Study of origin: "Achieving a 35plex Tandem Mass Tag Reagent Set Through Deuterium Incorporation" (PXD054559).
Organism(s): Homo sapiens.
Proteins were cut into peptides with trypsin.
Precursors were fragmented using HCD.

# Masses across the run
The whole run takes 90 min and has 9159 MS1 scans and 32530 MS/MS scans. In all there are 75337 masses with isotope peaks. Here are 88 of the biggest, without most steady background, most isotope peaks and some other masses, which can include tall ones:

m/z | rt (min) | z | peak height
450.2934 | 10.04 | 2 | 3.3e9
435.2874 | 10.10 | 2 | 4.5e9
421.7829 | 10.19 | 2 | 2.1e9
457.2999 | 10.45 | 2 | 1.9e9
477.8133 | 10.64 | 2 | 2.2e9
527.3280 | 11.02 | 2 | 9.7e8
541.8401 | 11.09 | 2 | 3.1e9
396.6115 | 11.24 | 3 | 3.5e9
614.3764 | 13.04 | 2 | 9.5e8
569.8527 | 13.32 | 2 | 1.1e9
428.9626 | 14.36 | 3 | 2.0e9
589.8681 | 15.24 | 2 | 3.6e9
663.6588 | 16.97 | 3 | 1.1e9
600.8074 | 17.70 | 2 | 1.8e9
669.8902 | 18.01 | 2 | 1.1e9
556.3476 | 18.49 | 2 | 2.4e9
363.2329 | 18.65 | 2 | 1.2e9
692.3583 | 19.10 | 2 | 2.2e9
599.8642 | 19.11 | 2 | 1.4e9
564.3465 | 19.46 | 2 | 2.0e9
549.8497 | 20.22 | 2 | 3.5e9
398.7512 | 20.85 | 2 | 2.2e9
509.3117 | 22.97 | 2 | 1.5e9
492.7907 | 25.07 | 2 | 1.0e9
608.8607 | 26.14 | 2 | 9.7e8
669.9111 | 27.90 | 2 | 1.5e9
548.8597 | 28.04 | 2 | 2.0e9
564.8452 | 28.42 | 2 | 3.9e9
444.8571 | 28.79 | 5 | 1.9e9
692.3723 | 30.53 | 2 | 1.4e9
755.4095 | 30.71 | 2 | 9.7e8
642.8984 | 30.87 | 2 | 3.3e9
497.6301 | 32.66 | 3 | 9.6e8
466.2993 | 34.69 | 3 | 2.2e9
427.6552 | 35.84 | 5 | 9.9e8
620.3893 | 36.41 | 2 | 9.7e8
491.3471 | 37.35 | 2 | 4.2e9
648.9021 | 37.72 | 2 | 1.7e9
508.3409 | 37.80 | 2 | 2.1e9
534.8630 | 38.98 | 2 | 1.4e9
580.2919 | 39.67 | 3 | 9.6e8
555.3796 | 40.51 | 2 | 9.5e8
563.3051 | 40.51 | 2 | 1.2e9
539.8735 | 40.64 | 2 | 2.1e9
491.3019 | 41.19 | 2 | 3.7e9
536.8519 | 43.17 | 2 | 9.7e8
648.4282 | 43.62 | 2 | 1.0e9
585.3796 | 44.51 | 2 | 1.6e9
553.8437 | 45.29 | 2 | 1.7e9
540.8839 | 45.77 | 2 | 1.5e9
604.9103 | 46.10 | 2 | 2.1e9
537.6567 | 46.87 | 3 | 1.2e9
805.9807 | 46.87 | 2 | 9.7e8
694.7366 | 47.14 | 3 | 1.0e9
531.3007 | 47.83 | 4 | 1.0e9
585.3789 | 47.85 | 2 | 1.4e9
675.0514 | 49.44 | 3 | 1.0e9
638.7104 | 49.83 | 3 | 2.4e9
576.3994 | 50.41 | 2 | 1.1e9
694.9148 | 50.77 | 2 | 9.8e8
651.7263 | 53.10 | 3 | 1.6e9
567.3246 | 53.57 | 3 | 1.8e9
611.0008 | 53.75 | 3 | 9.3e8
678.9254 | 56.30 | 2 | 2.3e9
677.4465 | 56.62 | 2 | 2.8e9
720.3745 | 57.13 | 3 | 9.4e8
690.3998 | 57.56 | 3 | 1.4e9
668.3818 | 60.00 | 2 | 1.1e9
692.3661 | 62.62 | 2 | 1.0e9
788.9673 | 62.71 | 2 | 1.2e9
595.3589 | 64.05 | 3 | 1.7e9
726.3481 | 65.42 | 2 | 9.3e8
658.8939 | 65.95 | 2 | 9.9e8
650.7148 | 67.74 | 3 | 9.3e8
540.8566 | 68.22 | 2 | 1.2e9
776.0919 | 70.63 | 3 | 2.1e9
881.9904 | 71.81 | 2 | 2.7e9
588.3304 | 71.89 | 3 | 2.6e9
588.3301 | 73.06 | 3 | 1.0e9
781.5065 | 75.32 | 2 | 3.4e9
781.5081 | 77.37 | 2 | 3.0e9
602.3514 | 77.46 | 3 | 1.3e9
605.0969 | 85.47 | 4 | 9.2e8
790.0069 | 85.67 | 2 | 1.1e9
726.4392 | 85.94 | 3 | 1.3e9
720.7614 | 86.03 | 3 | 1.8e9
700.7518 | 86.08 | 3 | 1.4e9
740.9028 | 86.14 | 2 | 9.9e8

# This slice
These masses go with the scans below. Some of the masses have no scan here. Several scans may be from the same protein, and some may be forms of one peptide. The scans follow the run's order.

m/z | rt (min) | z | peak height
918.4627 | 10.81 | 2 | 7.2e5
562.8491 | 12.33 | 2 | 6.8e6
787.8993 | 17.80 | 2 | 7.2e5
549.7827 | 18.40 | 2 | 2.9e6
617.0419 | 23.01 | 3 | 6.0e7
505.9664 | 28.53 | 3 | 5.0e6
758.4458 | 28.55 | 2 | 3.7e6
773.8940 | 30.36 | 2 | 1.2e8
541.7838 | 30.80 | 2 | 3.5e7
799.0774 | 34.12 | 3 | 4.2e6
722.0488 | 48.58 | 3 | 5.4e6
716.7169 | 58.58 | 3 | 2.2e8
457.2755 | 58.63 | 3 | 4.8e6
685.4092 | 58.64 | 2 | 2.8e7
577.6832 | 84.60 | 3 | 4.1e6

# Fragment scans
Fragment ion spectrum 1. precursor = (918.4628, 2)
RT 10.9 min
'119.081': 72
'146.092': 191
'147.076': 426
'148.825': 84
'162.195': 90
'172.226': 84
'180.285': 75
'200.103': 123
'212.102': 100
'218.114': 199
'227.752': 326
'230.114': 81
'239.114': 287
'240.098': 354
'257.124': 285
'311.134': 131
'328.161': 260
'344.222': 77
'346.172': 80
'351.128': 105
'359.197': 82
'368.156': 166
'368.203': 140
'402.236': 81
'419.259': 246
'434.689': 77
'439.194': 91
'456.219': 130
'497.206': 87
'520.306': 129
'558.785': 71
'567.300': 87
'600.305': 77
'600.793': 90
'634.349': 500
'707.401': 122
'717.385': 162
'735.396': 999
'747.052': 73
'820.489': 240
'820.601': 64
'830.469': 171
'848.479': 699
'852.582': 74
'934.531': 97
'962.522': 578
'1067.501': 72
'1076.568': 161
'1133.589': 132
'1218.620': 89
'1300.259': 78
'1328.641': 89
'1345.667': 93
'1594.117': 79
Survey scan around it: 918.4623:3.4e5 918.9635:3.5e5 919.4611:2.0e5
Marked peaks: y1+ 147.08, y2+ 218.11, y3+ 346.17, b1+ 419.26, b2+ 520.31, b3+ 634.35, b4+ 735.40, b5+ 848.48, b6+ 962.52, b7+ 1076.57, b8+ 1133.59, y2-H2O+ 200.10, y3-H2O+ 328.16, y4-H2O+ 456.22, b4-H2O+ 717.39, b5-H2O+ 830.47, b10-NH3+ 1345.67, a4+ 707.40, a5+ 820.49, a6+ 934.53, int TQ-H2O 212.10, int TQ 230.11, int QQ 257.12
Sequences that fit:
* [+304.2071]-NTNTINNGTQQQAQ (0.99)
Protein: Probable ATP-dependent RNA helicase DDX6 (DDX6, P26196)

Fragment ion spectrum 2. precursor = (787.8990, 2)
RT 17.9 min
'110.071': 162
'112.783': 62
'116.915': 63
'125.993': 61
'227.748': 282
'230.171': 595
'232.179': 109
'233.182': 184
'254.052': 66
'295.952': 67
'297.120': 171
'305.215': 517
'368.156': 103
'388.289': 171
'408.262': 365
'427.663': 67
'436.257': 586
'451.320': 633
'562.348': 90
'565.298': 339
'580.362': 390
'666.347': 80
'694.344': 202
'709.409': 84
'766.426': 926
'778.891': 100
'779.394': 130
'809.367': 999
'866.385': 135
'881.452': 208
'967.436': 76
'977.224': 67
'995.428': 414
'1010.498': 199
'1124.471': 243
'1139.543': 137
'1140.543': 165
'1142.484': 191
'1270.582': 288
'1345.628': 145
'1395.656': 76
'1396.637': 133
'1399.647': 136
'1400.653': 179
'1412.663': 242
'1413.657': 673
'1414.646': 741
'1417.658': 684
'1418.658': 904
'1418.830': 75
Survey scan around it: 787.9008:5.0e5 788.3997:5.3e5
Marked peaks: y1+ 451.32, y2+ 580.36, y3+ 709.41, y4+ 766.43, y5+ 881.45, y6+ 1010.50, y7+ 1139.54, b1+ 436.26, b2+ 565.30, b3+ 694.34, b4+ 809.37, b5+ 866.39, b6+ 995.43, b7+ 1124.47, y2-H2O+ 562.35, a1+ 408.26, a3+ 666.35, a6+ 967.44, parent-H2O++ 778.89, parent-NH3++ 779.39, cleaved tag 305.22, y7+ isotope 1140.54
Sequences that fit:
* [+304.2071]-MEEDGEEK[+304.2071] (0.99)
Protein: Interleukin enhancer-binding factor 3 (ILF3, Q12906)

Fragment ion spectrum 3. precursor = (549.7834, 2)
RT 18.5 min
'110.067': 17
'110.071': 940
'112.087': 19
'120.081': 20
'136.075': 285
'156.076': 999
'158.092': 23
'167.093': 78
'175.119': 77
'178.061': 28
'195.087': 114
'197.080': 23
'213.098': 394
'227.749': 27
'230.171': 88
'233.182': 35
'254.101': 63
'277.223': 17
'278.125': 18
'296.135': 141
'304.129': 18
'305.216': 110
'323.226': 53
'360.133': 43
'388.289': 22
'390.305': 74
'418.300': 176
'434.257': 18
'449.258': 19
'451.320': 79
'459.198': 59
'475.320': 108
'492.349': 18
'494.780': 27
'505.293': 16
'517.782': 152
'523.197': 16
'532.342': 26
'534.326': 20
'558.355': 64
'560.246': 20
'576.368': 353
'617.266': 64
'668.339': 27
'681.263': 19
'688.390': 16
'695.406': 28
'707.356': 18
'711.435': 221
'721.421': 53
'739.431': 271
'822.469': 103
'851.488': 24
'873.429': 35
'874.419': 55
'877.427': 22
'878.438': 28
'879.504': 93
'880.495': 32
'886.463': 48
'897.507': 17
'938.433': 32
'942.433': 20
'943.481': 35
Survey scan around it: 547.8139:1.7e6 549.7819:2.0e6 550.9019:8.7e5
Marked peaks: y1+ 156.08, y2+ 213.10, y3+ 360.13, y4+ 523.20, y6+ 681.26, b1+ 418.30, b2+ 475.32, b3+ 576.37, b4+ 739.43, b5+ 886.46, b6+ 943.48, y2-H2O+ 195.09, y3-CH4SO+ 296.14, y4-CH4SO+ 459.20, y5-CH4SO+ 560.25, y6-CH4SO+ 617.27, b3-H2O+ 558.36, b4-H2O+ 721.42, b5-CH4SO+ 822.47, a1+ 390.31, a4+ 711.44, parent-CH4SO++ 517.78, immonium H 110.07, immonium Y 136.08, cleaved tag 305.22
Sequences that fit:
* [+304.2071]-LGTYM[+15.9949]GH (0.99)
Protein: Eukaryotic translation initiation factor 3 subunit I (EIF3I, Q13347)

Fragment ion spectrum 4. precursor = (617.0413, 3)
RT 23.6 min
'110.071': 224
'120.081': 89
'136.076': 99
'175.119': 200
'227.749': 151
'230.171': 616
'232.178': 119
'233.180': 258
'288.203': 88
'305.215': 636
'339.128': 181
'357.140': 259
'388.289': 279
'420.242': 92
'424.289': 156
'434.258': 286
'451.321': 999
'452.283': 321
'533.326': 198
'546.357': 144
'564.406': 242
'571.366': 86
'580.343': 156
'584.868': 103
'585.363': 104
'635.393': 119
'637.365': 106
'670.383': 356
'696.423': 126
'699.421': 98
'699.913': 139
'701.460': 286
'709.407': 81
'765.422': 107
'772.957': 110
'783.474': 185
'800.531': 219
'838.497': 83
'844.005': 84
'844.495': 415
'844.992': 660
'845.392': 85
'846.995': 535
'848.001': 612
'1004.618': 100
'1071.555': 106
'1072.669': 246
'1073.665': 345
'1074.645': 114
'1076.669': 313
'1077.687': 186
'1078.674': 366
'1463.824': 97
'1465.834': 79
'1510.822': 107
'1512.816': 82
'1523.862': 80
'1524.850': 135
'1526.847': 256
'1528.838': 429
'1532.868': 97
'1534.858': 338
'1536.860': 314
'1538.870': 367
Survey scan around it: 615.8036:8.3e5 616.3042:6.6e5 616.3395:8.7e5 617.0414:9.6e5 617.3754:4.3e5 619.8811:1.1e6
Marked peaks: y1+ 451.32, y5++ 571.37, y7++ 635.39, y8++ 699.42, b1+ 452.28, b2+ 580.34, b3+ 637.37, b5+ 765.42, a1+ 424.29, immonium F 120.08, cleaved tag 305.22
Sequences that fit:
* [+304.2071]-FQGAGSNK[+304.2071]K[+304.2071] (0.99)
Protein: Interleukin enhancer-binding factor 3 (ILF3, Q12906)

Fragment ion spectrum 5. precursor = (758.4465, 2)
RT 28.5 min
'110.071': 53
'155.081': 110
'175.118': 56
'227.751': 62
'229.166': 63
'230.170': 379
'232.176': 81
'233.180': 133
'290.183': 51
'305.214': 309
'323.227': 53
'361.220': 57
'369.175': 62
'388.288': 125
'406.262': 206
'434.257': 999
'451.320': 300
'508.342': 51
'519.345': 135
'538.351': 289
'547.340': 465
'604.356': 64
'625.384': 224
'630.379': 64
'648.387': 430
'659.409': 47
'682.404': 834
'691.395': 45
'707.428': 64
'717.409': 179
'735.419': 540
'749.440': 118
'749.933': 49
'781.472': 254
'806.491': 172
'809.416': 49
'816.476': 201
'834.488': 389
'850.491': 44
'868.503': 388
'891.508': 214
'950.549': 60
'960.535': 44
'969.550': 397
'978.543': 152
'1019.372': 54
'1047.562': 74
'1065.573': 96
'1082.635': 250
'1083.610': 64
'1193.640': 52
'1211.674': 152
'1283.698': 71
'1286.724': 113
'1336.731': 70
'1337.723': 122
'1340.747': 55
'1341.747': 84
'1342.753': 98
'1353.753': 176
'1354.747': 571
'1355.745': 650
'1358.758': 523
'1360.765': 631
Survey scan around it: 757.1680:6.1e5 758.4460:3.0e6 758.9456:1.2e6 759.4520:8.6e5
Marked peaks: y1+ 451.32, y2+ 538.35, y3+ 625.38, y4+ 682.40, y5+ 781.47, y6+ 868.50, y7+ 969.55, y8+ 1082.64, b1+ 434.26, b2+ 547.34, b3+ 648.39, b4+ 735.42, b5+ 834.49, b6+ 891.51, b7+ 978.54, b8+ 1065.57, y6-H2O+ 850.49, b3-H2O+ 630.38, b4-H2O+ 717.41, b5-H2O+ 816.48, b7-H2O+ 960.54, b8-H2O+ 1047.56, a1+ 406.26, a2+ 519.35, a4+ 707.43, a5+ 806.49, a7+ 950.55, parent-H2O++ 749.44, parent-NH3++ 749.93, cleaved tag 305.21
Sequences that fit:
* [+304.2071]-EITSVGSSK[+304.2071] (0.99)
Protein: Translation initiation factor eIF2B subunit delta (EIF2B4, Q9UI10)

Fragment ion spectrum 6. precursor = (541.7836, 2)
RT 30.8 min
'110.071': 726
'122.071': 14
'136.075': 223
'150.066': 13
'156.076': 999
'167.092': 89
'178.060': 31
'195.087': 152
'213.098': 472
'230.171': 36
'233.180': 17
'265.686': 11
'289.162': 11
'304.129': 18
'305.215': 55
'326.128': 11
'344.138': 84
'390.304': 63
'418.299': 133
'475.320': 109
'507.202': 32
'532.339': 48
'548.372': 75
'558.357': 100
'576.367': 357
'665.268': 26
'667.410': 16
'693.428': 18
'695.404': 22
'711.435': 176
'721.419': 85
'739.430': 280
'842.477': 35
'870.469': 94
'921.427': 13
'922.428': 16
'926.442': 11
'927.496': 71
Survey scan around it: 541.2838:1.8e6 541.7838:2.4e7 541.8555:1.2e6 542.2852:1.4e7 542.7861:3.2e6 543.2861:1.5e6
Compared with scan 3, this peptide measures about 16.00 Da lighter. Shared peaks include scan 3's b1+, b2+, b3+, b4+, y1+ and y2+. Moved by the same mass: that scan's b5+ to 870.47, b6+ to 927.50, y3+ to 344.14, y4+ to 507.20, y6+ to 665.27.
Marked peaks: y1+ 156.08, y2+ 213.10, y3+ 344.14, y4+ 507.20, y6+ 665.27, b1+ 418.30, b2+ 475.32, b3+ 576.37, b4+ 739.43, b5+ 870.47, b6+ 927.50, y2-H2O+ 195.09, y3-H2O+ 326.13, b3-H2O+ 558.36, b4-H2O+ 721.42, a1+ 390.30, a3+ 548.37, a4+ 711.44, a5+ 842.48, immonium H 110.07, immonium Y 136.08, cleaved tag 305.22
Sequences that fit:
* [+304.2071]-LGTYMGH (0.99)
Protein: Eukaryotic translation initiation factor 3 subunit I (EIF3I, Q13347)

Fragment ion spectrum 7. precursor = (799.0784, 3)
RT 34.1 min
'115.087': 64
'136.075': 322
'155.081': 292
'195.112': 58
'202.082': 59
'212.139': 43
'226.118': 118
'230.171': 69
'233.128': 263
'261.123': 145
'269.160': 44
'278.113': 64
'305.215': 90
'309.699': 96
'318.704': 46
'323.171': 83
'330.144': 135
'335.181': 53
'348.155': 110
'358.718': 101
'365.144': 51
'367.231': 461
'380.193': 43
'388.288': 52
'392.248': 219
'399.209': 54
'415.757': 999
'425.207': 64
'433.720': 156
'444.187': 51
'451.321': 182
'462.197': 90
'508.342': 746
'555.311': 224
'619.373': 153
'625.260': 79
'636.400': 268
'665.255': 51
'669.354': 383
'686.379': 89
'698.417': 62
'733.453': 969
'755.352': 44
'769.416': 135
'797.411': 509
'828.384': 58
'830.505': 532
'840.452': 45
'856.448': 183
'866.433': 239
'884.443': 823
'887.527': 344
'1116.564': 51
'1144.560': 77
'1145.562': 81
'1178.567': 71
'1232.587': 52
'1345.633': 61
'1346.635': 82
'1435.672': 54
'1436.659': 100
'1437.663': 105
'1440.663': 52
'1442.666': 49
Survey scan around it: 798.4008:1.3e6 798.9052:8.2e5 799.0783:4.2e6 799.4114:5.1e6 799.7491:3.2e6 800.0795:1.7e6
Marked peaks: y1+ 451.32, y2+ 508.34, y3+ 636.40, y3++ 318.70, y4+ 733.45, y4++ 367.23, y5+ 830.51, y5++ 415.76, y6+ 887.53, b1+ 392.25, b2+ 555.31, b3+ 669.35, b4+ 797.41, b5+ 884.44, b7+ 1144.56, b9+ 1345.63, y3-NH3+ 619.37, y4-NH3++ 358.72, b5-H2O+ 866.43, a4+ 769.42, a5+ 856.45, a7+ 1116.56, int GP 155.08, int PP 195.11, int SN 202.08, int PQ 226.12, int PY-CO 233.13, int PY 261.12, int YN 278.11, int PPQ 323.17, int SPY-H2O 330.14, int SPY 348.16, int YSN 365.14, int GPPQ 380.19, int PYSN 462.20, int PYSNY 625.26, immonium Y 136.08, cleaved tag 305.22, b7+ isotope 1145.56, b9+ isotope 1346.64
Sequences that fit:
* [+304.2071]-SYNQSPYSNYGPPQGK[+304.2071] (0.99)
Protein: Interleukin enhancer-binding factor 3 (ILF3, Q12906)

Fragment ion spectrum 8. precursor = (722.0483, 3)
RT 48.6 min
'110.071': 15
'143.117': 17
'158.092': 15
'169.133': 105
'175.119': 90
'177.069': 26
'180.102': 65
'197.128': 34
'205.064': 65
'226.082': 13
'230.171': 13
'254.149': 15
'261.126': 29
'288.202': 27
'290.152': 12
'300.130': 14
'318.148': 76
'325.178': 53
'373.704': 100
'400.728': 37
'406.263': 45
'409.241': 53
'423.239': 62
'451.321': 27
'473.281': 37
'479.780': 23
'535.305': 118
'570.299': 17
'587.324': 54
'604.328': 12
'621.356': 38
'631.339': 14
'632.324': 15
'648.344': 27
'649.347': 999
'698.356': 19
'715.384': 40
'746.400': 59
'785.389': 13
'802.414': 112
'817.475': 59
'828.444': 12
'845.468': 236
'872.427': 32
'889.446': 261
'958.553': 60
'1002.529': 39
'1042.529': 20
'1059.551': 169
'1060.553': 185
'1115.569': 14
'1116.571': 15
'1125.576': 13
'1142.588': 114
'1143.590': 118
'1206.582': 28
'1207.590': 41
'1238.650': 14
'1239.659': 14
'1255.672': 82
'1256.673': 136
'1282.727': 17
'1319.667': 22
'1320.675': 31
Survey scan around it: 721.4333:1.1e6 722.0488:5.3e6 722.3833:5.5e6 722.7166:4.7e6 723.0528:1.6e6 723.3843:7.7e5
Marked peaks: y1+ 175.12, y2+ 288.20, y4+ 473.28, y5+ 587.32, y6+ 715.38, y7+ 802.41, y8+ 889.45, y9+ 1002.53, y10+ 1059.55, y11+ 1206.58, y12+ 1319.67, b1+ 406.26, b2+ 535.31, b3+ 649.35, b4+ 746.40, b5+ 845.47, b6+ 958.55, y1-NH3+ 158.09, y5-NH3+ 570.30, y6-NH3+ 698.36, y7-NH3+ 785.39, y8-NH3+ 872.43, y10-NH3+ 1042.53, y11-CH4SO+ 1142.59, y12-CH4SO+ 1255.67, b3-H2O+ 631.34, b3-NH3+ 632.32, b5-NH3+ 828.44, a3+ 621.36, a5+ 817.48, int PV-CO 169.13, int M[+15.9949]G-CO 177.07, int PV 197.13, int M[+15.9949]G 205.06, int IM[+15.9949] 261.13, int QNG 300.13, int IM[+15.9949]G 318.15, y10+ isotope 1060.55, y11-CH4SO+ isotope 1143.59, y11+ isotope 1207.59, y12+ isotope 1320.68
Sequences that fit:
* [+304.2071]-TENPVIM[+15.9949]GLSSQNGQLR (0.99)
Protein: Probable ATP-dependent RNA helicase DDX6 (DDX6, P26196)

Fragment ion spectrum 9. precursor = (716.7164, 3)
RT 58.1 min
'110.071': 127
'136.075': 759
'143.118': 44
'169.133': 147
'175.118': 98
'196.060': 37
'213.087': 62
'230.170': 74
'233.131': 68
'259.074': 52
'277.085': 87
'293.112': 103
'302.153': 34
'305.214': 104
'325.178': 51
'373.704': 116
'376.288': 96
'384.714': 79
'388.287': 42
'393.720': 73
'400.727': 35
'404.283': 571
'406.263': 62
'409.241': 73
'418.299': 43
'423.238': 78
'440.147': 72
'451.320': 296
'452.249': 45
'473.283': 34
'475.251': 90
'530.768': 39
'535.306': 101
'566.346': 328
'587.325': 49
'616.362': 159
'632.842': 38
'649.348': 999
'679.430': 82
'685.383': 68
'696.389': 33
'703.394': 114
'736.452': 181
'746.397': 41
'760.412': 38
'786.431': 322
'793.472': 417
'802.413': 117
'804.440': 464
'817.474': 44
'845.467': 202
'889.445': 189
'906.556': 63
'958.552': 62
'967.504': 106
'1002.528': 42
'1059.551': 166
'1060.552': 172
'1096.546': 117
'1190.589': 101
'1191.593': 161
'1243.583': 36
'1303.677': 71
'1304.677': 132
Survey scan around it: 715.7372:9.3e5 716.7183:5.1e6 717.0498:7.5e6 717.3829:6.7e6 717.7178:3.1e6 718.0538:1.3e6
Against scan 8, the neutral mass is about 16.00 Da lighter. Shared peaks include scan 8's b6+, y1+, y4+, y5+, y7+, y8+, y9+ and y10+. Shifted by that mass: scan 8's y11+ to 1190.59, y12+ to 1303.68.
Marked peaks: y1+ 175.12, y4+ 473.28, y5+ 587.33, y7+ 802.41, y8+ 889.45, y9+ 1002.53, y10+ 1059.55, y11+ 1190.59, y12+ 1303.68, b1+ 406.26, b2+ 535.31, b3+ 649.35, b4+ 746.40, b5+ 845.47, b6+ 958.55, a5+ 817.47, int IMG 302.15, cleaved tag 305.21, y10+ isotope 1060.55
Sequences that fit:
* [+304.2071]-TENPVIMGLSSQNGQLR (0.99)
Protein: Probable ATP-dependent RNA helicase DDX6 (DDX6, P26196)

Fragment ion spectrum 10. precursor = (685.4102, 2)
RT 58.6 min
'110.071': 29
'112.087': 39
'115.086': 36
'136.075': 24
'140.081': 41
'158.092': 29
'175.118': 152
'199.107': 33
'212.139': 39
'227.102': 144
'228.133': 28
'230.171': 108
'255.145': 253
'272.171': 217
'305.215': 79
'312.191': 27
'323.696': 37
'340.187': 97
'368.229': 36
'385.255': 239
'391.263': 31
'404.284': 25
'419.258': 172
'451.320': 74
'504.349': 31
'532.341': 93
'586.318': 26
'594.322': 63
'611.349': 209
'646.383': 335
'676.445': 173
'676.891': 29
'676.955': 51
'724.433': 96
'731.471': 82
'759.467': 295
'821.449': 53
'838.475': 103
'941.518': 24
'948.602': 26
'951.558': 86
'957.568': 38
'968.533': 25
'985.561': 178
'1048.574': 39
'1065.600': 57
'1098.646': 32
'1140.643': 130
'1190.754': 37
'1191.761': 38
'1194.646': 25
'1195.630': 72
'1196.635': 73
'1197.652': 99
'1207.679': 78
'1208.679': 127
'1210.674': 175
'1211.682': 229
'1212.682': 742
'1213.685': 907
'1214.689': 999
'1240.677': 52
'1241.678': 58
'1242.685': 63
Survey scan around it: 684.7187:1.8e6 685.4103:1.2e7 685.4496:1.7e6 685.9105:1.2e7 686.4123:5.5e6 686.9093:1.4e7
Marked peaks: y1+ 175.12, y2+ 272.17, y3+ 385.26, y5+ 611.35, y6+ 724.43, y7+ 838.48, y8+ 951.56, b1+ 419.26, b2+ 532.34, b3+ 646.38, b4+ 759.47, b6+ 985.56, b7+ 1098.65, y1-NH3+ 158.09, y2-NH3+ 255.15, y3-NH3+ 368.23, y5-NH3+ 594.32, y7-NH3+ 821.45, b6-NH3+ 968.53, a1+ 391.26, a2+ 504.35, a4+ 731.47, a6+ 957.57, parent-NH3++ 676.89, int LPE 340.19, immonium R-NH3 112.09, cleaved tag 305.22
Sequences that fit:
* [+304.2071]-NINLPEIPR (0.99)
Protein: AP-3 complex subunit sigma-2 (AP3S2, P59780) (or a close relative)

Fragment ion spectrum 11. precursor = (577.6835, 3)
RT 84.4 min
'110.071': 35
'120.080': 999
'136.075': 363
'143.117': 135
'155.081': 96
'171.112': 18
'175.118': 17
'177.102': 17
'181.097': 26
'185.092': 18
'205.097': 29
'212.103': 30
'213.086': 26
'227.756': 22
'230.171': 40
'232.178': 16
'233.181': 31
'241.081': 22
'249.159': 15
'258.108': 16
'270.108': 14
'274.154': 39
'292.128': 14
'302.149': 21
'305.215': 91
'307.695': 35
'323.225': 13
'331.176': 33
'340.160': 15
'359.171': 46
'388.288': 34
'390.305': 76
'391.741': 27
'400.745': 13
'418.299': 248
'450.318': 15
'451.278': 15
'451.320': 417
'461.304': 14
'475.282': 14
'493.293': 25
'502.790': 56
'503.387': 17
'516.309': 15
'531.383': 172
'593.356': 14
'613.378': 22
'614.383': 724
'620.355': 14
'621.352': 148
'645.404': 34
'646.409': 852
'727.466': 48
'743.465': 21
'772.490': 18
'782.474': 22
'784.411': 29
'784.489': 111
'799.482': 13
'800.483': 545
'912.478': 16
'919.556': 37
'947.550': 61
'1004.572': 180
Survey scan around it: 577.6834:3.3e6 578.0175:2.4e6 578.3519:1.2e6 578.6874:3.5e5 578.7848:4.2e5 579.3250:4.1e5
Marked peaks: y1+ 451.32, y2+ 614.38, y2++ 307.70, y3+ 727.47, y4+ 784.49, b1+ 418.30, b2+ 531.38, b3+ 646.41, b4+ 743.47, b5+ 800.48, b6+ 947.55, b7+ 1004.57, b5-H2O+ 782.47, a1+ 390.31, a2+ 503.39, a5+ 772.49, a6+ 919.56, int GI-CO 143.12, int PG 155.08, int GI 171.11, int GF-CO 177.10, int DP-CO 185.09, int GF 205.10, int DP 213.09, int DPG 270.11, int PGF 302.15, int PGFG 359.17, immonium F 120.08, immonium Y 136.08, cleaved tag 305.22
Sequences that fit:
* [+304.2071]-LIDPGFGIYK[+304.2071] (0.99)
Protein: E3 ubiquitin-protein ligase UHRF2 (UHRF2, Q96PU4)

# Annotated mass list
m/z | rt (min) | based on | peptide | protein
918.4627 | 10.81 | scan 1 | [+304.2071]-NTNTINNGTQQQAQ | DDX6
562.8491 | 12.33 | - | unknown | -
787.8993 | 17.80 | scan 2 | [+304.2071]-MEEDGEEK[+304.2071] | ILF3
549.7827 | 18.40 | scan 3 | [+304.2071]-LGTYM[+15.9949]GH | EIF3I
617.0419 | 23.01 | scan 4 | [+304.2071]-FQGAGSNK[+304.2071]K[+304.2071] | ILF3
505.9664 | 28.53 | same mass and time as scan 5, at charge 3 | [+304.2071]-EITSVGSSK[+304.2071] | EIF2B4
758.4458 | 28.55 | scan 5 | [+304.2071]-EITSVGSSK[+304.2071] | EIF2B4
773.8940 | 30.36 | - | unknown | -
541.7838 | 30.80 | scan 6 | [+304.2071]-LGTYMGH | EIF3I
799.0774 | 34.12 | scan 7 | [+304.2071]-SYNQSPYSNYGPPQGK[+304.2071] | ILF3
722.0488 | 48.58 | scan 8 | [+304.2071]-TENPVIM[+15.9949]GLSSQNGQLR | DDX6
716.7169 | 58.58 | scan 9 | [+304.2071]-TENPVIMGLSSQNGQLR | DDX6
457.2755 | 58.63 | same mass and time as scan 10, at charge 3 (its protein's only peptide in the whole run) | [+304.2071]-NINLPEIPR | AP3S2 (or a close relative) (rests on one peptide)
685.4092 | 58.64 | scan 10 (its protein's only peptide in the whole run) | [+304.2071]-NINLPEIPR | AP3S2 (or a close relative) (rests on one peptide)
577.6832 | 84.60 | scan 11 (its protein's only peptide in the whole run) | [+304.2071]-LIDPGFGIYK[+304.2071] | UHRF2 (rests on one peptide)

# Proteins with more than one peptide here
- Scans 1, 8 and 9: 2 peptides of Probable ATP-dependent RNA helicase DDX6 (DDX6, P26196). These scans cover residues 6-22 and 47-60 of its 483 residues.
- Scans 2, 4 and 7: 3 peptides of Interleukin enhancer-binding factor 3 (ILF3, Q12906). These scans cover residues 374-381, 566-574 and 758-773 of its 894 residues.